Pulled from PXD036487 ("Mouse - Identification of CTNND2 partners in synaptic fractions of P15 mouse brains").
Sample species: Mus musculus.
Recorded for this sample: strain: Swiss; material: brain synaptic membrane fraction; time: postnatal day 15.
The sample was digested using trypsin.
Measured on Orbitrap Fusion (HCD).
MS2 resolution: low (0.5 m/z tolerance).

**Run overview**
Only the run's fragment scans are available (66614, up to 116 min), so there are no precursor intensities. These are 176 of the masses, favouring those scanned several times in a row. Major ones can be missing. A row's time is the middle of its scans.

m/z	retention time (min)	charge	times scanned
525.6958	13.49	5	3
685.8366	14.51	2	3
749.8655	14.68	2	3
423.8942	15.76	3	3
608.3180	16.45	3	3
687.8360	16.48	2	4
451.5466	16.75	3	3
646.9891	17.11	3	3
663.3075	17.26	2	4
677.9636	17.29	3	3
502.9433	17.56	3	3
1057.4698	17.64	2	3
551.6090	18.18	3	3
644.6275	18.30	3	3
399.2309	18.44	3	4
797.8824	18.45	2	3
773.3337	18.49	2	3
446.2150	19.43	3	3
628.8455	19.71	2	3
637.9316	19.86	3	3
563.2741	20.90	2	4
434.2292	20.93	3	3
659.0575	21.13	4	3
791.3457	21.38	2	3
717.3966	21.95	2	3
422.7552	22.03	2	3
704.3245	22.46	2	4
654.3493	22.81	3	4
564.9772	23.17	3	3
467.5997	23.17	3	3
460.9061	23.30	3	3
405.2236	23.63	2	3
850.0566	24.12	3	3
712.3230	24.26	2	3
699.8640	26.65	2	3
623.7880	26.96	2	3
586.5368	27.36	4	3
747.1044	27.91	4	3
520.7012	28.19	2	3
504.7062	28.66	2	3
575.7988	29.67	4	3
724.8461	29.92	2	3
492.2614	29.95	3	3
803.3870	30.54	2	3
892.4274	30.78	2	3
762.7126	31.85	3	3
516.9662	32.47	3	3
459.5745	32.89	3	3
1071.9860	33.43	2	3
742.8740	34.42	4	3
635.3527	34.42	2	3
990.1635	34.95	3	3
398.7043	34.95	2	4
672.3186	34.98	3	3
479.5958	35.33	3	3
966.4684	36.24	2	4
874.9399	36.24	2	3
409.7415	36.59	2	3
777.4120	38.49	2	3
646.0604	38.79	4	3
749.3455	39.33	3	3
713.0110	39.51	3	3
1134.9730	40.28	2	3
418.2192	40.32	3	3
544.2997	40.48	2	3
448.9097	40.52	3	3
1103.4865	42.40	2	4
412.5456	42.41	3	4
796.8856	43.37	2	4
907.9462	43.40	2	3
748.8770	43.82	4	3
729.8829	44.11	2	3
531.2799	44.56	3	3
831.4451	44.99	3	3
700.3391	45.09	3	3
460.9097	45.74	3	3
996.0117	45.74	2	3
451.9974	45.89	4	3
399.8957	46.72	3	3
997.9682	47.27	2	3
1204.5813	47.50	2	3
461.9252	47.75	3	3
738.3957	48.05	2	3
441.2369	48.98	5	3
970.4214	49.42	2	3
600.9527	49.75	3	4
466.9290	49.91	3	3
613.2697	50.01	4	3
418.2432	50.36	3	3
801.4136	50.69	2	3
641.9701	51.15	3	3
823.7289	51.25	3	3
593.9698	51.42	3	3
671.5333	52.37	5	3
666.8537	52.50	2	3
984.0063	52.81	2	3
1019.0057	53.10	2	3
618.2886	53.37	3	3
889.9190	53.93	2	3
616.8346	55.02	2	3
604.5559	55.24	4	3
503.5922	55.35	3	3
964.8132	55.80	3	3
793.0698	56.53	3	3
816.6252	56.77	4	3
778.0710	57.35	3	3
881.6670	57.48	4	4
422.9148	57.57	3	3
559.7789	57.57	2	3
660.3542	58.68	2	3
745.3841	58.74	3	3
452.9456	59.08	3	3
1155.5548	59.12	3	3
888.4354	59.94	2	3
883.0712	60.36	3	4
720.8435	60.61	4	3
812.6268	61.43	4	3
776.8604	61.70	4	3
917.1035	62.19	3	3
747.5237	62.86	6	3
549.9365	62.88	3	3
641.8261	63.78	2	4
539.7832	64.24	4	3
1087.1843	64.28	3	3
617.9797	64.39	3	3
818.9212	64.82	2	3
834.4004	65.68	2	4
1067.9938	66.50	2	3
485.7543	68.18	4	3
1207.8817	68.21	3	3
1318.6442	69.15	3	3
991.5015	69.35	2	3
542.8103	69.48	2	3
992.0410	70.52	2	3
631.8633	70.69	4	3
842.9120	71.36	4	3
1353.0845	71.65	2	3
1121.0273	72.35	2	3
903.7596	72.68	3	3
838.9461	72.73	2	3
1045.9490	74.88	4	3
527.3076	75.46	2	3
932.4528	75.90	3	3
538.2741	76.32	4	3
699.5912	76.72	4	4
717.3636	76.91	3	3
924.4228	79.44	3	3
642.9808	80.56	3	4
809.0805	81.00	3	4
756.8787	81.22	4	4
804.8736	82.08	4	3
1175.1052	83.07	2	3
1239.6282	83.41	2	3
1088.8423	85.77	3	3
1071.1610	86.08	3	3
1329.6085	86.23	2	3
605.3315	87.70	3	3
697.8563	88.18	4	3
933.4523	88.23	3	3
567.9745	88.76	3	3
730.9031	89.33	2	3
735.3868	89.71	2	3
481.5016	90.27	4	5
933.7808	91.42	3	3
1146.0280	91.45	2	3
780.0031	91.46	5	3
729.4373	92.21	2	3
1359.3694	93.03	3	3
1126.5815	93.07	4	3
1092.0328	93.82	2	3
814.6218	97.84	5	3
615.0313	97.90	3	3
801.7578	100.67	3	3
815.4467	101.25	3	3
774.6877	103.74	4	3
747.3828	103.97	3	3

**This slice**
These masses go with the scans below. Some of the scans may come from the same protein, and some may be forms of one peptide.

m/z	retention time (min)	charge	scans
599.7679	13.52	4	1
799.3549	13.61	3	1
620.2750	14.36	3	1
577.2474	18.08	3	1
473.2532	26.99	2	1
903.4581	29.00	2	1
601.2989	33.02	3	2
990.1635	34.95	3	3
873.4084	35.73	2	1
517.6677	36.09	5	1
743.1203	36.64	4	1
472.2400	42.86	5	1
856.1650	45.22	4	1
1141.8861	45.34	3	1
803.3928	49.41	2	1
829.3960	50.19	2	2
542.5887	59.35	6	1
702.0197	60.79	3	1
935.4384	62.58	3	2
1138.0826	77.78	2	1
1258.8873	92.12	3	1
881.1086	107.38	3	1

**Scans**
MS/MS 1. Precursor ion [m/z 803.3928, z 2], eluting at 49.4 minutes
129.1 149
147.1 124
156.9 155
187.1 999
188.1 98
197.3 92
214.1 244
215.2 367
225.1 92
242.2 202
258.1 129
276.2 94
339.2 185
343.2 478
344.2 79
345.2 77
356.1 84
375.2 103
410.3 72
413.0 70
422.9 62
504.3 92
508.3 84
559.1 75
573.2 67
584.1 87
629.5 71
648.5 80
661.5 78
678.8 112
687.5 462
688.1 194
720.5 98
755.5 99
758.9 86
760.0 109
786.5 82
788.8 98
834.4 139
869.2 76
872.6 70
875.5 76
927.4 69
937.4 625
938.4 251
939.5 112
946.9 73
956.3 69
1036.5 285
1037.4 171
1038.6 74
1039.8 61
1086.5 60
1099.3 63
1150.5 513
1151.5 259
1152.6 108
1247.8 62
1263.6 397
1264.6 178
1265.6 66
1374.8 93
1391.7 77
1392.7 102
What each peak is: 129.1 [y1-18]; 147.1 [y1]; 187.1 [a2]; 215.2 [b2]; 258.1 [y2-18]; 276.2 [y2]; 343.2 [b3]; 375.2 [y3]; 504.3 [y4]; 687.5 [y12-18^2]; 720.5 [y6]; 834.4 [y7]; 937.4 [y8]; 938.4 [y8 13C]; 956.3 [b9-17]; 1036.5 [y9]; 1037.4 [y9 13C]; 1150.5 [y10]; 1151.5 [y10 13C]; 1263.6 [y11]; 1264.6 [y11 13C]; 1391.7 [y12]
Shortlist:
- TIQLNVCNSEEVEK	0.99
Protein: D-beta-hydroxybutyrate dehydrogenase, mitochondrial (Bdh1, Q80XN0)

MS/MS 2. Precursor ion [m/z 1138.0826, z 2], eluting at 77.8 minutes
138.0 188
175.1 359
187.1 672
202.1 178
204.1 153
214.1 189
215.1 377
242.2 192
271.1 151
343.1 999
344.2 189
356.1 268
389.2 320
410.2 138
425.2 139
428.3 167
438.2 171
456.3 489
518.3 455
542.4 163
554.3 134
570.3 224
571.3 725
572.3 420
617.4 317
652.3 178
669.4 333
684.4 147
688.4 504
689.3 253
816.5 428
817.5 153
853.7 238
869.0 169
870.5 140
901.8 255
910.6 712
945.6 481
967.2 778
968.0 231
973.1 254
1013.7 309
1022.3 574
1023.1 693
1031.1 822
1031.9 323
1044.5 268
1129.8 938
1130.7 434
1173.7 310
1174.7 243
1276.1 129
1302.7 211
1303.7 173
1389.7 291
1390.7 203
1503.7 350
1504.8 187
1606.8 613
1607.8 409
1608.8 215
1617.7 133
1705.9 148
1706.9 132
Against scan 1, the neutral mass is about 669.38 Da heavier. Recurring here: scan 1's b2 and b3. Moved by the same mass: that scan's y1 to 816.5 (y7 here), y2 to 945.6 (y8 here), y3 to 1044.5 (y9 here), y4 to 1173.7 (y10 here), y6 to 1389.7 (y12 here).
What each peak is: 175.1 [y1]; 187.1 [a2]; 215.1 [b2]; 271.1 [y2-17]; 343.1 [b3]; 389.2 [y3]; 428.3 [a4]; 438.2 [b4-18]; 456.3 [b4]; 518.3 [y4]; 542.4 [a5]; 570.3 [b5]; 617.4 [y5]; 652.3 [b6-17 or y11^2]; 669.4 [b6]; 688.4 [y6]; 689.3 [y6 13C]; 816.5 [y7]; 817.5 [y7 13C]; 853.7 [y15^2]; 910.6 [y16^2]; 945.6 [y8]; 967.2 [y17^2]; 1031.1 [y18^2]; 1044.5 [y9]; 1173.7 [y10]; 1174.7 [y10 13C]; 1302.7 [y11]; 1303.7 [y11 13C]; 1389.7 [y12]; 1390.7 [y12 13C]; 1503.7 [y13]; 1504.8 [y13 13C]; 1606.8 [y14]; 1607.8 [y14 13C]; 1705.9 [y15]; 1706.9 [y15 13C]
Shortlist:
- TIQLNVCNSEEVEKAVETIR	0.99
Protein: D-beta-hydroxybutyrate dehydrogenase, mitochondrial (Bdh1, Q80XN0)

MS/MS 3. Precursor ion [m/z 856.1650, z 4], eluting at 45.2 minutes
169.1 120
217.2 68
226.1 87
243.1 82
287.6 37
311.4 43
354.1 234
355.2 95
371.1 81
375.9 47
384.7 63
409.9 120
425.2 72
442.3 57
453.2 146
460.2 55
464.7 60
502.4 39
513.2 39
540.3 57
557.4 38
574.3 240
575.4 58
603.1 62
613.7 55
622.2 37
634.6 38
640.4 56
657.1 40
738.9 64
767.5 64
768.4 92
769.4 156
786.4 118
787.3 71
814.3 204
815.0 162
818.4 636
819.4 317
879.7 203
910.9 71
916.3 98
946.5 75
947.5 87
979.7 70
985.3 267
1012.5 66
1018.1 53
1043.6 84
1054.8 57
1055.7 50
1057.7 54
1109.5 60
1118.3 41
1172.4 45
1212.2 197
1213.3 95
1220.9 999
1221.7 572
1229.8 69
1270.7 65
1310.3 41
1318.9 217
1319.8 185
What each peak is: 226.1 [b2-17]; 243.1 [b2]; 354.1 [b3-17]; 371.1 [b3]; 409.9 [y7^2]; 453.2 [b4-17]; 460.2 [y4-17]; 574.3 [y5]; 575.4 [y5 13C]; 640.4 [b6-18]; 768.4 [b7-18]; 769.4 [b7-17]; 786.4 [b7]; 787.3 [b7 13C]; 814.3 [y20^3]; 818.4 [y7]; 819.4 [y7 13C]; 879.7 [y22^3]; 916.3 [y23-18^3]; 946.5 [y8]; 1043.6 [y17^2]; 1109.5 [y9]; 1172.4 [y19^2]; 1220.9 [y20^2]; 1318.9 [y22^2]
Shortlist:
- QNQVSTQPVPQEPSRKDYETYQPFPNSTR	0.99
Protein: Catenin delta-2 (Ctnnd2, O35927)

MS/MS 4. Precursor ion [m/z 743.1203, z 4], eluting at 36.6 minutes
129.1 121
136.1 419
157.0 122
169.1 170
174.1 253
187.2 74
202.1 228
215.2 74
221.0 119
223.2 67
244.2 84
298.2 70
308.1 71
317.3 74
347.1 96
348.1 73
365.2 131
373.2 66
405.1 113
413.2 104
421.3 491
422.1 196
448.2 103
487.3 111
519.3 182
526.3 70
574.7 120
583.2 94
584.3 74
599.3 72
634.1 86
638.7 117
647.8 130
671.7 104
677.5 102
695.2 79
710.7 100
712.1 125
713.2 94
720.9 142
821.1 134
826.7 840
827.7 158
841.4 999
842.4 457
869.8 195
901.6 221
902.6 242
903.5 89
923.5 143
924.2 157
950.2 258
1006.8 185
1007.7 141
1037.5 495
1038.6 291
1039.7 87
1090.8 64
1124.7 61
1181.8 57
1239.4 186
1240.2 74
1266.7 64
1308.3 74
What each peak is: 129.1 [y1-18]; 136.1 [immonium Y]; 174.1 [a2]; 202.1 [b2]; 244.2 [y4^2]; 347.1 [b3-18]; 365.2 [b3]; 405.1 [b4-17]; 421.3 [y7^2]; 487.3 [y4]; 519.3 [y9^2]; 583.2 [y10^2]; 599.3 [y5-17]; 634.1 [y11^2]; 677.5 [y12^2]; 695.2 [b13^2]; 826.7 [y22^3]; 841.4 [y7]; 842.4 [y7 13C]; 923.5 [y8-17 or y25^3]; 1037.5 [y9]; 1038.6 [y9 13C]; 1090.8 [y19^2]; 1181.8 [y21-18^2]; 1239.4 [y22^2]; 1266.7 [y11]
Shortlist:
- NSYGAPAEDIKQN(+0.98)QVSTQPVPQEPSRK	0.50
- NSYGAPAEDIKQ(+0.98)NQVSTQPVPQEPSRK	0.25
- NSYGAPAEDIKQNQ(+0.98)VSTQPVPQEPSRK	0.20
These differ only in where the modification sits.
Protein: Catenin delta-2 (Ctnnd2, O35927)

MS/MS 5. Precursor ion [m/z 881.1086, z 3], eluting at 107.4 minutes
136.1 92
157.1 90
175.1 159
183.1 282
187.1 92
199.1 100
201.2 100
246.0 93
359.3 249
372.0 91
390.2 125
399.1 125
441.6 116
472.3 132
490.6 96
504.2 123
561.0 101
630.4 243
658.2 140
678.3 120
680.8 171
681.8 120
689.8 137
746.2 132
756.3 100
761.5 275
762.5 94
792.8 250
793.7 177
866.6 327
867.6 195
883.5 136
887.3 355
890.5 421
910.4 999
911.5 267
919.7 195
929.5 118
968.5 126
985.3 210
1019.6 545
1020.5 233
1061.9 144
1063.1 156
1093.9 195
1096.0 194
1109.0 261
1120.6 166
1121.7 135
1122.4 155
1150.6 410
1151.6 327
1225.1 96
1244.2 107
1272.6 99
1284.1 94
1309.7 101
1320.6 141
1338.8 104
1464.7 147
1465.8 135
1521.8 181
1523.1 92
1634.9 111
What each peak is: 157.1 [y1-18]; 175.1 [y1]; 187.1 [b2]; 359.3 [y3]; 472.3 [y4]; 561.0 [b12^2]; 630.4 [y6]; 680.8 [b16-18^2]; 689.8 [b16^2]; 761.5 [y7]; 762.5 [y7 13C]; 866.6 [y17^2]; 890.5 [y8]; 910.4 [b10]; 911.5 [b10 13C]; 1019.6 [y9]; 1020.5 [y9 13C]; 1120.6 [b12]; 1121.7 [b12 13C]; 1150.6 [y10]; 1151.6 [y10 13C]; 1225.1 [b26-18^2]; 1320.6 [y12]; 1464.7 [y14]; 1465.8 [y14 13C]; 1521.8 [y15]; 1634.9 [y16]
Shortlist:
- ADAGRGN(+0.98)GPLPLGGSGLMEEMSALLAR	0.90
Protein: Protein enabled homolog (Enah, Q03173)

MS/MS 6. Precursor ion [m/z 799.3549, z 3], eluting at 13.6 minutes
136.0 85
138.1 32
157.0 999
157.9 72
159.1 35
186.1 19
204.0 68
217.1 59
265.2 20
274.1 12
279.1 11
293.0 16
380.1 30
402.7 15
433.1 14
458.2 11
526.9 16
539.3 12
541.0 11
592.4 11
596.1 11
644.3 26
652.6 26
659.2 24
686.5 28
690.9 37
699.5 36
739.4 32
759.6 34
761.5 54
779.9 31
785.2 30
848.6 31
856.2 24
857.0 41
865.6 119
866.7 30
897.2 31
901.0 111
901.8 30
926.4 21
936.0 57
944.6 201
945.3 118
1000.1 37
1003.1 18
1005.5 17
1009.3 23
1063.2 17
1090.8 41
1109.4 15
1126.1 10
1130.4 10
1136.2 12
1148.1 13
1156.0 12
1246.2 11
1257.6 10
What each peak is: 136.0 [immonium Y]; 157.0 [y1-18]; 217.1 [b2]; 380.1 [b3]; 644.3 [b12^2]; 686.5 [y6]; 779.9 [y14^2]; 865.6 [y16^2]; 901.0 [y17^2]; 944.6 [y18^2]; 1000.1 [y19-18^2]; 1090.8 [y20^2]
Shortlist:
- TDYESAGNNATYHGTKGEHTSR	0.90
Protein: Catenin delta-2 (Ctnnd2, O35927)

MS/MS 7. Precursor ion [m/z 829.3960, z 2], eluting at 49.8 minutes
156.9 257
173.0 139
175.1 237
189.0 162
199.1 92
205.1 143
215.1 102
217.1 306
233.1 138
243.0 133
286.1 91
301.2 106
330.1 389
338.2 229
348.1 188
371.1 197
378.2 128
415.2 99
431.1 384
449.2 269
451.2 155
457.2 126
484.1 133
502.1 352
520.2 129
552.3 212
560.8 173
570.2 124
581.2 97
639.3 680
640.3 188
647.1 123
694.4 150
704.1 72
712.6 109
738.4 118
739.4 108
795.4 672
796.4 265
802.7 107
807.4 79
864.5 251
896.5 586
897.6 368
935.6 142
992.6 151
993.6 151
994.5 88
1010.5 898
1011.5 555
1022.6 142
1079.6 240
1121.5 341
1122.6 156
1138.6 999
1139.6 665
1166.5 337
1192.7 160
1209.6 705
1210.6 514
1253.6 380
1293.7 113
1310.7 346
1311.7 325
What each peak is: 175.1 [y1]; 189.0 [a2]; 199.1 [b2-18]; 217.1 [b2]; 330.1 [b3-18]; 338.2 [y2]; 348.1 [b3]; 431.1 [b4-18]; 449.2 [b4]; 451.2 [y3]; 502.1 [b5-18]; 520.2 [b5]; 552.3 [y4]; 639.3 [y5]; 640.3 [y5 13C]; 738.4 [y6]; 795.4 [y7]; 796.4 [y7 13C]; 896.5 [y8]; 897.6 [y8 13C]; 1010.5 [y9]; 1011.5 [y9 13C]; 1121.5 [y10-17]; 1122.6 [y10-17 13C]; 1138.6 [y10]; 1139.6 [y10 13C]; 1209.6 [y11]; 1210.6 [y11 13C]; 1310.7 [y12]; 1311.7 [y12 13C]
Shortlist:
- DTMTAQNTGVSTLYR	0.99
Protein: Catenin delta-2 (Ctnnd2, O35927)

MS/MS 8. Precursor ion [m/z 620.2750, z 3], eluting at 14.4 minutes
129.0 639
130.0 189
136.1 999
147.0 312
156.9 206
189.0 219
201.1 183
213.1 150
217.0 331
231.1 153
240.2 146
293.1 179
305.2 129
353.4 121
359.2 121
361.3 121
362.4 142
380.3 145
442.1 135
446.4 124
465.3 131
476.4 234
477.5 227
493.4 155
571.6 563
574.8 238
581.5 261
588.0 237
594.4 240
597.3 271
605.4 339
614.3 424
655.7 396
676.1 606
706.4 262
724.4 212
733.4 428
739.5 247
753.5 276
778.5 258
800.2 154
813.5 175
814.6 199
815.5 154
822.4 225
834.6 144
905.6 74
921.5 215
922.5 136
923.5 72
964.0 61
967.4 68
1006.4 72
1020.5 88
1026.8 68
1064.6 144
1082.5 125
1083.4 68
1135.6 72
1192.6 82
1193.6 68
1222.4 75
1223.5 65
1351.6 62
What each peak is: 129.0 [y1-18]; 136.1 [immonium Y]; 147.0 [y1]; 213.1 [b2-17]; 305.2 [y3]; 442.1 [y4]; 605.4 [y5]; 614.3 [parent-18^3]; 676.1 [y13^2]; 706.4 [y6]; 724.4 [b6]; 967.4 [b9]; 1064.6 [y10]; 1082.5 [b10]; 1083.4 [b10 13C]; 1135.6 [y11]; 1222.4 [y12]; 1223.5 [y12 13C]; 1351.6 [y13]
Shortlist:
- KTDYESAGDN(+0.98)ATYHGTK	0.90
Protein: Catenin delta-2 (Ctnnd2, O35927) (or a close relative)

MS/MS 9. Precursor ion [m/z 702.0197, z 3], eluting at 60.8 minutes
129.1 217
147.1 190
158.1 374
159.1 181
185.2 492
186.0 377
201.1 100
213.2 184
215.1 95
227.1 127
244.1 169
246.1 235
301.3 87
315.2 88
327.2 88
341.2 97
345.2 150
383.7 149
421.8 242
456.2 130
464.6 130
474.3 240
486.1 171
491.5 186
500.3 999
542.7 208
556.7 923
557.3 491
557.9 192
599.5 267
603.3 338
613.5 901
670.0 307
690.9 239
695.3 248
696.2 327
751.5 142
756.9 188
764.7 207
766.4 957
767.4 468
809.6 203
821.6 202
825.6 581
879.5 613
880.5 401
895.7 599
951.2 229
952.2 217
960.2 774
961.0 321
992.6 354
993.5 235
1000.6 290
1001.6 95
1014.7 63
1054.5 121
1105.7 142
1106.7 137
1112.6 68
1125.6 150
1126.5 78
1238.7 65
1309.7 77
What each peak is: 158.1 [a2]; 246.1 [y2]; 315.2 [b3]; 327.2 [y3-18]; 345.2 [y3]; 383.7 [y6^2]; 456.2 [y4-18]; 474.3 [y4]; 500.3 [b8^2]; 556.7 [b9^2]; 603.3 [y5]; 613.5 [b10^2]; 670.0 [b11^2]; 696.2 [parent-18^3]; 751.5 [b12^2]; 764.7 [y12^2]; 766.4 [y6]; 767.4 [y6 13C]; 879.5 [y7]; 895.7 [y14^2]; 951.2 [y15-18^2]; 960.2 [y15^2]; 992.6 [y8]; 993.5 [y8 13C]; 1105.7 [y9]; 1112.6 [b9]
Shortlist:
- NAEFDRHELLIYEEVAR	0.99
Protein: MAGUK p55 subfamily member 2 (Mpp2, Q9WV34)

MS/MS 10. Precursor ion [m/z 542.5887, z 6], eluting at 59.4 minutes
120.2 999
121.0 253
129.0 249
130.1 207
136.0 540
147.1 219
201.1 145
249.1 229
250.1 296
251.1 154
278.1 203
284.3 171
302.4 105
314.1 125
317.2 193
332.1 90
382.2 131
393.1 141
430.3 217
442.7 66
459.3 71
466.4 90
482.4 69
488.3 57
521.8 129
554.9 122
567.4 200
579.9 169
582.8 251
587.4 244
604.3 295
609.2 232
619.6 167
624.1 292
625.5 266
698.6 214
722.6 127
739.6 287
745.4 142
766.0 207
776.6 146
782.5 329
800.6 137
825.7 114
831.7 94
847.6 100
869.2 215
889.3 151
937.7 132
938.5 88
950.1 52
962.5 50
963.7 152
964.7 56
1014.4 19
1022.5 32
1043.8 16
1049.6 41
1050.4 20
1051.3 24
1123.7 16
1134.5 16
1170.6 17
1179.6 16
What each peak is: 120.2 [immonium F]; 129.0 [y1-18]; 136.0 [immonium Y]; 147.1 [y1]; 250.1 [a2]; 278.1 [b2]; 284.3 [y5^2]; 317.2 [y3]; 393.1 [b3]; 430.3 [y4]; 567.4 [y5]; 579.9 [y15^3]; 609.2 [b5]; 625.5 [y11^2 or y16^3]; 722.6 [y13^2]; 739.6 [y19^3]; 782.5 [y20^3]; 800.6 [y14^2]; 831.7 [y21^3]; 869.2 [y15^2]; 937.7 [y16^2]; 962.5 [y8]; 1051.3 [y18^2]
Shortlist:
- NYDESFFEDQVHHRPPASEYTMHLGLK isolated at M+3	0.99
Protein: Catenin delta-2 (Ctnnd2, O35927)

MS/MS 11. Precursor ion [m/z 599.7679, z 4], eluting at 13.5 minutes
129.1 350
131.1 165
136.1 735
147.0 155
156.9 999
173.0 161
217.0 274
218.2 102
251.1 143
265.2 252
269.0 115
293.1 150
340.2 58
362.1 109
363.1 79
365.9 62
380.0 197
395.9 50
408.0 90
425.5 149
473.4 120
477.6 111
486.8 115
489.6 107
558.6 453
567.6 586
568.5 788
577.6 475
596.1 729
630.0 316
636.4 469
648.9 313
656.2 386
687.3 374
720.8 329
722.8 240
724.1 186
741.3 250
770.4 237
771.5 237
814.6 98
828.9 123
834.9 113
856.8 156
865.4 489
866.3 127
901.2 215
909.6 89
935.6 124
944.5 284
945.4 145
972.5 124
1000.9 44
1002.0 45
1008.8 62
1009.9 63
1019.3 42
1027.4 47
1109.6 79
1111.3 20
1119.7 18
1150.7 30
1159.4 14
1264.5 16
Same neutral mass as scan 6, in a different charge state and at about the same time. Shared peaks include scan 6's b2, b3, y16^2, y17^2 and y18^2.
What each peak is: 136.1 [immonium Y]; 156.9 [y1-18]; 217.0 [b2]; 362.1 [b3-18]; 380.0 [b3]; 486.8 [y9^2]; 558.6 [y15^3]; 577.6 [y16^3]; 596.1 [b5]; 630.0 [y18^3]; 687.3 [y12^2]; 722.8 [y13^2]; 724.1 [b7]; 741.3 [b14^2 or b21^3]; 814.6 [y7]; 865.4 [y16^2]; 901.2 [y17^2]; 935.6 [y18-18^2]; 944.5 [y18^2]; 972.5 [y9]; 1109.6 [y10]
Shortlist:
- TDYESAGNNATYHGTKGEHTSR	0.99
Protein: Catenin delta-2 (Ctnnd2, O35927)

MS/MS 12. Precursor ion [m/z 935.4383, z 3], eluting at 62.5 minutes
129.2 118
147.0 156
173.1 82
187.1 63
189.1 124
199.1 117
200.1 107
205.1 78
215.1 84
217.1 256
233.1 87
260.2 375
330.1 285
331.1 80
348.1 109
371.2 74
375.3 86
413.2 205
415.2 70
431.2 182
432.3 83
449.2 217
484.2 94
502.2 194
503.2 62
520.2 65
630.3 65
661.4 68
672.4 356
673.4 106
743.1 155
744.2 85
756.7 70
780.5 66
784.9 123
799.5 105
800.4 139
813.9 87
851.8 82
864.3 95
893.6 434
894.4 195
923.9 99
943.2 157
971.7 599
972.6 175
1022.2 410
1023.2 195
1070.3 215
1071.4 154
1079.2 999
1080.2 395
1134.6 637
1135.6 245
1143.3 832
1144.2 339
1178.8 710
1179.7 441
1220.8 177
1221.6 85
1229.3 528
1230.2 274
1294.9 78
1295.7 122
Against scan 7, the neutral mass is about 1146.52 Da heavier. Recurring here: scan 7's b2, b3, b4 and b5.
What each peak is: 129.2 [y1-18]; 147.0 [y1]; 189.1 [a2]; 199.1 [b2-18]; 217.1 [b2]; 260.2 [y2]; 330.1 [b3-18]; 348.1 [b3]; 375.3 [y3]; 431.2 [b4-18]; 449.2 [b4]; 502.2 [b5-18]; 503.2 [b5-18 13C]; 520.2 [b5]; 630.3 [b6-18]; 672.4 [y6]; 673.4 [y6 13C]; 743.1 [y13^2]; 799.5 [y14^2]; 800.4 [y8]; 893.6 [y16^2]; 943.2 [y17^2]; 971.7 [y18^2]; 1022.2 [y19^2]; 1079.2 [y20^2]; 1143.3 [y21^2]; 1178.8 [y22^2]; 1229.3 [y23^2]; 1294.9 [y24^2]
Shortlist:
- DTMTAQNTGVSTLYRN(+0.98)SYGAPAEDIK	0.90
Protein: Catenin delta-2 (Ctnnd2, O35927)

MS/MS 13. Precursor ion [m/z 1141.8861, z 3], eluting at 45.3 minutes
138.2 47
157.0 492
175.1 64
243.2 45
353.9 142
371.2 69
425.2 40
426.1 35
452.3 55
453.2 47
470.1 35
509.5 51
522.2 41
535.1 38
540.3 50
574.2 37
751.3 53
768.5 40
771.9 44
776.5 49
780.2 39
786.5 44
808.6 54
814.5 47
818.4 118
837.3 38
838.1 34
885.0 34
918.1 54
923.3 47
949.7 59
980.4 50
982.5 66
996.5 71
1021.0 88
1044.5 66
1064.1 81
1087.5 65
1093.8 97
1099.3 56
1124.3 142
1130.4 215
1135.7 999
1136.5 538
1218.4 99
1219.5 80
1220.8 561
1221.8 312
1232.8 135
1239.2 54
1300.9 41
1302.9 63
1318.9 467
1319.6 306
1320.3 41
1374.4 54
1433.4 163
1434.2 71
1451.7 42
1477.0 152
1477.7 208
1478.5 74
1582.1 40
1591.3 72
What each peak is: 157.0 [y1-18]; 175.1 [y1]; 243.2 [b2]; 371.2 [b3]; 452.3 [b4-18]; 470.1 [b4]; 574.2 [y5]; 768.5 [b7-18]; 786.5 [b7]; 818.4 [y7]; 982.5 [b9]; 1220.8 [y20^2]; 1302.9 [b22^2]; 1318.9 [y22^2]; 1319.6 [b12-17]; 1433.4 [y24^2]; 1477.0 [y25^2]
Shortlist:
- QNQVSTQPVPQEPSRKDYETYQPFPNSTR isolated at M+2	0.85
Protein: Catenin delta-2 (Ctnnd2, O35927)

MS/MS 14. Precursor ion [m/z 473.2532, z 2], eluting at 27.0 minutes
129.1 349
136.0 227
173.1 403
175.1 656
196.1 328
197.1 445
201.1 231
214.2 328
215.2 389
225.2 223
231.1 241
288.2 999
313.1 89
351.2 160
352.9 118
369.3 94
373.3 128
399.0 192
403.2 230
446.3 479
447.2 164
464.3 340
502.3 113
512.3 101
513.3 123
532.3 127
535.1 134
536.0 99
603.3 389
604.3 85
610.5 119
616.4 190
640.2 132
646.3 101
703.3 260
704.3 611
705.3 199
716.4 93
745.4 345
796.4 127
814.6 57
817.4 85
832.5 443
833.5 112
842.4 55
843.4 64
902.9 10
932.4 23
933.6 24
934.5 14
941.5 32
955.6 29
What each peak is: 175.1 [y1]; 214.2 [a2]; 225.2 [b2-17]; 288.2 [y2]; 352.9 [y6^2]; 403.2 [y3]; 464.3 [parent-18^2]; 603.3 [y5]; 604.3 [y5 13C]; 640.2 [b6-18]; 704.3 [y6]; 705.3 [y6 13C]; 817.4 [y7]
Shortlist:
- QLTEADLR	0.85
Protein: MAGUK p55 subfamily member 2 (Mpp2, Q9WV34)

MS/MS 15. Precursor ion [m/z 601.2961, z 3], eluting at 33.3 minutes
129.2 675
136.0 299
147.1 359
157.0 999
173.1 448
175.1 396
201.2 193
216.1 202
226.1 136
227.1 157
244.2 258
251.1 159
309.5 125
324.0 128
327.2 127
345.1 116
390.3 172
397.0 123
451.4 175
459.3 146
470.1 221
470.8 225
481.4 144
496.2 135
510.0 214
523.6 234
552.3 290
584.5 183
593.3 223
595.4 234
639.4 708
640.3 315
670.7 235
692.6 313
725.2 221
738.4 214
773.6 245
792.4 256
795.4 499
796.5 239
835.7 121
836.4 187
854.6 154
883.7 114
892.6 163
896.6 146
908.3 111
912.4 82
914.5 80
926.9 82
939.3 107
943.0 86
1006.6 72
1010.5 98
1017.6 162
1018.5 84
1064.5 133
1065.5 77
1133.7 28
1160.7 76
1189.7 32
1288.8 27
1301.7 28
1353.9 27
Relative to scan 7, the neutral mass is about 144.09 Da heavier. Recurring here: that scan's y1, y4, y5, y6, y7, y8 and y9. Shifted by that mass: that scan's b4 to 593.3 (b5 here).
What each peak is: 136.0 [immonium Y]; 157.0 [y1-18]; 173.1 [b3^2]; 175.1 [y1]; 216.1 [a2]; 226.1 [b2-18 or y3^2]; 227.1 [b2-17]; 244.2 [b2]; 327.2 [b3-18]; 345.1 [b3]; 397.0 [b7^2]; 552.3 [y4]; 593.3 [b5]; 595.4 [parent-18^3]; 639.4 [y5]; 640.3 [y5 13C]; 738.4 [y6]; 792.4 [b7]; 795.4 [y7]; 796.5 [y7 13C]; 896.6 [y8]; 1010.5 [y9]; 1064.5 [b10]; 1065.5 [b10 13C]
Shortlist:
- KDTM(+15.99)TAQNTGVSTLYR	0.99
Protein: Catenin delta-2 (Ctnnd2, O35927)

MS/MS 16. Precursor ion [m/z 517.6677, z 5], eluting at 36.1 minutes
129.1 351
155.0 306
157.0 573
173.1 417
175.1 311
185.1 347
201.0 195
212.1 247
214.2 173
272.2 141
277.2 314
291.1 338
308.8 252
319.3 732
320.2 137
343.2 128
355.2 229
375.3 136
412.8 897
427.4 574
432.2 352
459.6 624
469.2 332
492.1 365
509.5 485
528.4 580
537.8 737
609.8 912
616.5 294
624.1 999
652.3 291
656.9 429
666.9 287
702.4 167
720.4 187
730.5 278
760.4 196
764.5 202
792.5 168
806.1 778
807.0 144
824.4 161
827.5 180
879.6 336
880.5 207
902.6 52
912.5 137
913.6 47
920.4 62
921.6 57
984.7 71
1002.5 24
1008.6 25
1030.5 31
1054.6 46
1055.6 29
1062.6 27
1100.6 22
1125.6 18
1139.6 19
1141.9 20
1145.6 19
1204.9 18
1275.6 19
What each peak is: 175.1 [y1]; 291.1 [b5^2]; 308.8 [y6^2]; 319.3 [y3]; 355.2 [b7^2]; 412.8 [b8^2]; 427.4 [b12^3 or b4-17]; 432.2 [y4]; 459.6 [b13^3]; 469.2 [b9^2]; 492.1 [b14^3]; 537.8 [b15^3]; 616.5 [y6]; 730.5 [y8]; 806.1 [b15^2]; 824.4 [b8]; 827.5 [y9]; 879.6 [b16^2]; 920.4 [b9-17]; 1002.5 [y20^2]; 1008.6 [a10]
Shortlist:
- ARTDHGADIVSRPPHFPGGPSLGSR	0.99
Protein: Microtubule-associated protein (Map4, A0A0G2JG35)

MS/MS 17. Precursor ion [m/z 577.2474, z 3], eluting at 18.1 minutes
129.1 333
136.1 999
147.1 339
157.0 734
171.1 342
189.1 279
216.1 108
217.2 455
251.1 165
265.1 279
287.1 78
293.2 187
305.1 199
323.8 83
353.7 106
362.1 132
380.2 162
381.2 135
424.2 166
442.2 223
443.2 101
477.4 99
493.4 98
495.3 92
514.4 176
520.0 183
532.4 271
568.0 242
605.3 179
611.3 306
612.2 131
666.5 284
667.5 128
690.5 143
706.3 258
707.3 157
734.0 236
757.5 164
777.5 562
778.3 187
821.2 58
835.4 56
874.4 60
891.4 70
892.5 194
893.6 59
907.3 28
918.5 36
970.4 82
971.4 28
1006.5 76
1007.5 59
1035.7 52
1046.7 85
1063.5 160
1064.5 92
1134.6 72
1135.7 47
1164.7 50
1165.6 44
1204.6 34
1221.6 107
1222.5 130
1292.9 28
Relative to scan 8, this peptide measures about 129.08 Da lighter. Recurring here: scan 8's y1, y3, y4, y5 and y6. Moved by the same mass, divided by the ion's charge: scan 8's y11 to 1006.5 (y9 here), y13^2 to 611.3 (y12^2 here).
What each peak is: 129.1 [y1-18]; 136.1 [immonium Y]; 147.1 [y1]; 189.1 [a2]; 217.2 [b2]; 287.1 [y3-18]; 305.1 [y3]; 362.1 [b3-18]; 380.2 [b3]; 424.2 [y4-18]; 442.2 [y4]; 477.4 [b9^2]; 532.4 [y10^2]; 568.0 [y11^2]; 605.3 [y5]; 611.3 [y12^2]; 706.3 [y6]; 757.5 [y14^2]; 777.5 [y7]; 821.2 [b8-18]; 874.4 [y8-17]; 891.4 [y8]; 1006.5 [y9]; 1007.5 [y9 13C]; 1063.5 [y10]; 1064.5 [y10 13C]; 1134.6 [y11]; 1135.7 [y11 13C]; 1204.6 [y12-17]; 1221.6 [y12]
Shortlist:
- TDYESAGDNATYHGTK	0.99
Protein: Catenin delta-2 (Ctnnd2, O35927) (or a close relative)

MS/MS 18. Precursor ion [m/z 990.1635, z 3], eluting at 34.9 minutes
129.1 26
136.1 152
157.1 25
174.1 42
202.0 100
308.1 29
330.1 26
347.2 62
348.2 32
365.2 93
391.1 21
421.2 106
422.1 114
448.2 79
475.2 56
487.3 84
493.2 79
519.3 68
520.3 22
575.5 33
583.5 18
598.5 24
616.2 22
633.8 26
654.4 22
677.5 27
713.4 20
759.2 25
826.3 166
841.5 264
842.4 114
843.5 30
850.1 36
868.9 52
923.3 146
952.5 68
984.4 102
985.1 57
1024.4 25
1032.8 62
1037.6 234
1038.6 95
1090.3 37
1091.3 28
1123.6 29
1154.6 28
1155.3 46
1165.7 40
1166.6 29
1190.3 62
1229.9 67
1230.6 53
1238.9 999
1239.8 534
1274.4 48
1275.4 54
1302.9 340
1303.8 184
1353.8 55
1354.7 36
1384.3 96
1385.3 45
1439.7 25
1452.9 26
What each peak is: 129.1 [y1-18]; 136.1 [immonium Y]; 174.1 [a2]; 202.0 [b2]; 347.2 [b3-18]; 365.2 [b3]; 421.2 [y7^2]; 422.1 [b4]; 475.2 [b5-18]; 487.3 [y4]; 493.2 [b5]; 519.3 [y9^2]; 583.5 [y10^2]; 677.5 [y12^2]; 826.3 [y22^3]; 841.5 [y7]; 842.4 [y7 13C]; 923.3 [y25^3]; 984.4 [parent-18^3]; 1032.8 [y18^2]; 1037.6 [y9]; 1038.6 [y9 13C]; 1090.3 [y19^2]; 1154.6 [y20^2]; 1165.7 [y10]; 1166.6 [y10 13C]; 1190.3 [y21^2]; 1238.9 [y22^2]; 1274.4 [y23^2]; 1302.9 [y24^2]; 1353.8 [y12]; 1354.7 [y12 13C]; 1384.3 [y25^2]; 1452.9 [y13]
Shortlist:
- NSYGAPAEDIKQNQVSTQPVPQEPSRK	0.99
Protein: Catenin delta-2 (Ctnnd2, O35927)

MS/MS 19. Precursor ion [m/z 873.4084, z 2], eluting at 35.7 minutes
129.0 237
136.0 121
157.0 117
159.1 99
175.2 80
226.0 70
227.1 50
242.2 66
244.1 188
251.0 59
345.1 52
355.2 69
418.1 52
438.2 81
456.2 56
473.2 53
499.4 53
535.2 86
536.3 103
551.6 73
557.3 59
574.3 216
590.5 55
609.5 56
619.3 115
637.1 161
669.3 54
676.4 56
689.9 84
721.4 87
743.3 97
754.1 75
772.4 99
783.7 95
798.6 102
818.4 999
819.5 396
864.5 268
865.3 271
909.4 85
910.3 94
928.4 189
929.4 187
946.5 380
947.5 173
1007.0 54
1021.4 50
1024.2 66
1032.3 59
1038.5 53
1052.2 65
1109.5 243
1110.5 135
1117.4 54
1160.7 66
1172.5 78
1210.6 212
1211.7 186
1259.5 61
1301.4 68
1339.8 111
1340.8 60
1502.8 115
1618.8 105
Compared with scan 3, this peptide measures about 1675.83 Da lighter. Shared peaks include that scan's y5, y7, y8 and y9.
What each peak is: 136.0 [immonium Y]; 175.2 [y1]; 226.0 [b2-18]; 244.1 [b2]; 536.3 [b4]; 557.3 [y5-17]; 574.3 [y5]; 609.5 [a5]; 619.3 [b5-18]; 721.4 [y6]; 772.4 [a6]; 818.4 [y7]; 819.5 [y7 13C]; 864.5 [parent-18^2]; 865.3 [parent-17^2]; 910.3 [b7-18]; 928.4 [b7]; 946.5 [y8]; 947.5 [y8 13C]; 1109.5 [y9]; 1110.5 [y9 13C]; 1172.5 [b9]; 1210.6 [y10]; 1211.7 [y10 13C]; 1339.8 [y11]; 1340.8 [y11 13C]; 1502.8 [y12]
Shortlist:
- KDYETYQPFPNSTR	0.99
Protein: Catenin delta-2 (Ctnnd2, O35927)

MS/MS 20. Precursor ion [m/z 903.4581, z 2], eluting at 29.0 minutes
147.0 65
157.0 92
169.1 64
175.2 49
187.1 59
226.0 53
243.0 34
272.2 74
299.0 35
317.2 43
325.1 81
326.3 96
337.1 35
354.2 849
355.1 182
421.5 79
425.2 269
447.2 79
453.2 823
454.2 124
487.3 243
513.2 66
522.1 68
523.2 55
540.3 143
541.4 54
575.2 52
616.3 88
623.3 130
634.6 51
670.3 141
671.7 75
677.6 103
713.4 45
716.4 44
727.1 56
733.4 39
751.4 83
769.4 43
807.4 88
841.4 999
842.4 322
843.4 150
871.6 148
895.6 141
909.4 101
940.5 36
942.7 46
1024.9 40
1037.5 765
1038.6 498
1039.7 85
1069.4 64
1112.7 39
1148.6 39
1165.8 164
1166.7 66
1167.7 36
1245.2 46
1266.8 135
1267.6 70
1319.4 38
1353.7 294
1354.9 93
Against scan 18, the neutral mass is about 1162.57 Da lighter. Recurring here: scan 18's y4, y7, y9, y10, y12 and y12^2.
What each peak is: 147.0 [y1]; 226.0 [b2]; 326.3 [a3]; 337.1 [b3-17]; 354.2 [b3]; 355.1 [b3 13C]; 425.2 [a4]; 453.2 [b4]; 454.2 [b4 13C]; 487.3 [y4]; 522.1 [b5-18]; 540.3 [b5]; 541.4 [b5 13C]; 616.3 [y5]; 623.3 [b6-18]; 677.6 [y12^2]; 727.1 [y13^2]; 751.4 [b7-18]; 769.4 [b7]; 841.4 [y7]; 842.4 [y7 13C]; 940.5 [y8]; 1037.5 [y9]; 1038.6 [y9 13C]; 1148.6 [y10-17]; 1165.8 [y10]; 1166.7 [y10 13C]; 1266.8 [y11]; 1267.6 [y11 13C]; 1353.7 [y12]; 1354.9 [y12 13C]
Shortlist:
- (-17.03)-QNQVSTQPVPQEPSRK	0.99
Protein: Catenin delta-2 (Ctnnd2, O35927)

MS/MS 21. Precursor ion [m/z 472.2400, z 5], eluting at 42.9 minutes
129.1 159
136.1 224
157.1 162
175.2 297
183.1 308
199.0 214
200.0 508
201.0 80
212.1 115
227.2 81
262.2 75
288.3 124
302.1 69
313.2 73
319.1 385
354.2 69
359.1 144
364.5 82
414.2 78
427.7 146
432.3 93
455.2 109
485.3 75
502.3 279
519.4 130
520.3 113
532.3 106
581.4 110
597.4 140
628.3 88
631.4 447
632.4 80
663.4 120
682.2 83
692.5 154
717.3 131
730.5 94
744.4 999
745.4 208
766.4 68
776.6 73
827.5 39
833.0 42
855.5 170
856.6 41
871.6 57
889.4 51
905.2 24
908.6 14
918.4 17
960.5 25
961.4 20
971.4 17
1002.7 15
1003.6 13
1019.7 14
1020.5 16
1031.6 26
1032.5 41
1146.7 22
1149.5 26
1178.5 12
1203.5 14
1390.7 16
Relative to scan 16, this peptide measures about 227.14 Da lighter. The peaks in common include scan 16's y1, y3, y4, y8 and y9. Moved by the same mass: scan 16's b8 to 597.4 (b6 here).
What each peak is: 157.1 [y1-18]; 175.2 [y1]; 199.0 [b2-18]; 262.2 [y2]; 302.1 [y3-17]; 319.1 [y3]; 354.2 [b3]; 432.3 [y4]; 502.3 [y5-17]; 519.4 [y5]; 581.4 [b17^3]; 597.4 [b6]; 692.5 [b13^2 or b7-18]; 730.5 [y8]; 827.5 [y9]; 871.6 [b17^2]; 1149.5 [b11]
Shortlist:
- TDHGADIVSRPPHFPGGPSLGSR	0.99
Protein: Microtubule-associated protein (Map4, A0A0G2JG35)

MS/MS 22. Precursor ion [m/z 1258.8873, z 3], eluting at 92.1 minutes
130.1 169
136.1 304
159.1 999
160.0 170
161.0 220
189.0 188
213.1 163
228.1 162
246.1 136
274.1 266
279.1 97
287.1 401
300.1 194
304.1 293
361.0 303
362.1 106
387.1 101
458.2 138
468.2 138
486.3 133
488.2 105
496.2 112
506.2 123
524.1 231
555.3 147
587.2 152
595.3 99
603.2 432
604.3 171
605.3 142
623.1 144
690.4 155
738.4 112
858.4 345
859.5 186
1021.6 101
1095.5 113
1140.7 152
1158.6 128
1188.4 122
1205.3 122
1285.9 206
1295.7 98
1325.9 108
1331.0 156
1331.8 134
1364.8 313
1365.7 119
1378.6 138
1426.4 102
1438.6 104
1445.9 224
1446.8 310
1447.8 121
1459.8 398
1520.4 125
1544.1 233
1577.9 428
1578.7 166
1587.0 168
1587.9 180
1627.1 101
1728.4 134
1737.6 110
What each peak is: 136.1 [immonium Y]; 159.1 [immonium W]; 161.0 [a2]; 189.0 [b2]; 228.1 [b3-18]; 246.1 [b3]; 287.1 [y2-17]; 304.1 [y2]; 361.0 [b4]; 362.1 [b4 13C]; 488.2 [y4-18]; 496.2 [a5]; 506.2 [y4]; 524.1 [b5]; 603.2 [y5]; 604.3 [y5 13C]; 690.4 [y6]; 738.4 [b7 or y13^2]; 858.4 [y8]; 859.5 [y8 13C]; 1188.4 [b11-18]; 1445.9 [y25^2]; 1577.9 [b28-18^2]; 1587.0 [b28^2]
Shortlist:
- STGN(+0.98)YVDFYSAARPYSELNYETSHYPASPDSWV	0.40
Protein: Catenin delta-2 (Ctnnd2, O35927), if the peptide is right

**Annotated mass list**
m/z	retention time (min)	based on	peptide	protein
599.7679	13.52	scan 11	TDYESAGNNATYHGTKGEHTSR	Ctnnd2
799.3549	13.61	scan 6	TDYESAGNNATYHGTKGEHTSR	Ctnnd2
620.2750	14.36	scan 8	KTDYESAGDN(+0.98)ATYHGTK	Ctnnd2 (or a close relative)
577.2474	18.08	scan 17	TDYESAGDNATYHGTK	Ctnnd2 (or a close relative)
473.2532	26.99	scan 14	QLTEADLR	Mpp2
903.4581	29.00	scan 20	(-17.03)-QNQVSTQPVPQEPSRK	Ctnnd2
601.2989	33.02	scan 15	KDTM(+15.99)TAQNTGVSTLYR	Ctnnd2
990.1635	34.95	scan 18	NSYGAPAEDIKQNQVSTQPVPQEPSRK	Ctnnd2
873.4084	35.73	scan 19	KDYETYQPFPNSTR	Ctnnd2
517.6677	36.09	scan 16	ARTDHGADIVSRPPHFPGGPSLGSR	Map4
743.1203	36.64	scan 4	NSYGAPAEDIKQN(+0.98)QVSTQPVPQEPSRK (site uncertain)	Ctnnd2
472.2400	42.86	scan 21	TDHGADIVSRPPHFPGGPSLGSR	Map4
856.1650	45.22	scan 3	QNQVSTQPVPQEPSRKDYETYQPFPNSTR	Ctnnd2
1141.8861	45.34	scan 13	QNQVSTQPVPQEPSRKDYETYQPFPNSTR isolated at M+2	Ctnnd2
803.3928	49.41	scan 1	TIQLNVCNSEEVEK	Bdh1
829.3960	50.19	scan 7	DTMTAQNTGVSTLYR	Ctnnd2
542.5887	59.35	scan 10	NYDESFFEDQVHHRPPASEYTMHLGLK isolated at M+3	Ctnnd2
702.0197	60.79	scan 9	NAEFDRHELLIYEEVAR	Mpp2
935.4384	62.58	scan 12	DTMTAQNTGVSTLYRN(+0.98)SYGAPAEDIK	Ctnnd2
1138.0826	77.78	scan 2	TIQLNVCNSEEVEKAVETIR	Bdh1
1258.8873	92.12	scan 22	STGN(+0.98)YVDFYSAARPYSELNYETSHYPASPDSWV (only a guess)	Ctnnd2, if the peptide is right
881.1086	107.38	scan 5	ADAGRGN(+0.98)GPLPLGGSGLMEEMSALLAR	Enah

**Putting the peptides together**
- Scans 1 and 2: 2 peptides of D-beta-hydroxybutyrate dehydrogenase, mitochondrial (Bdh1, Q80XN0). These scans cover residues 109-128 of its 343 residues.
- Scans 3, 4, 6, 7, 8, 10, 11, 12, 13, 15, 17, 18, 19 and 20: 11 peptides of Catenin delta-2 (Ctnnd2, O35927). These scans cover residues 1109-1214 of its 1247 residues. 2 of the peptides could also come from a close relative. Scan 22 may belong here too.
- Scans 9 and 14: 2 peptides of MAGUK p55 subfamily member 2 (Mpp2, Q9WV34). These scans cover residues 328-344 and 492-499 of its 552 residues.
- Scans 16 and 21: 2 peptides of Microtubule-associated protein (Map4, A0A0G2JG35). These scans cover residues 256-280 of its 290 residues.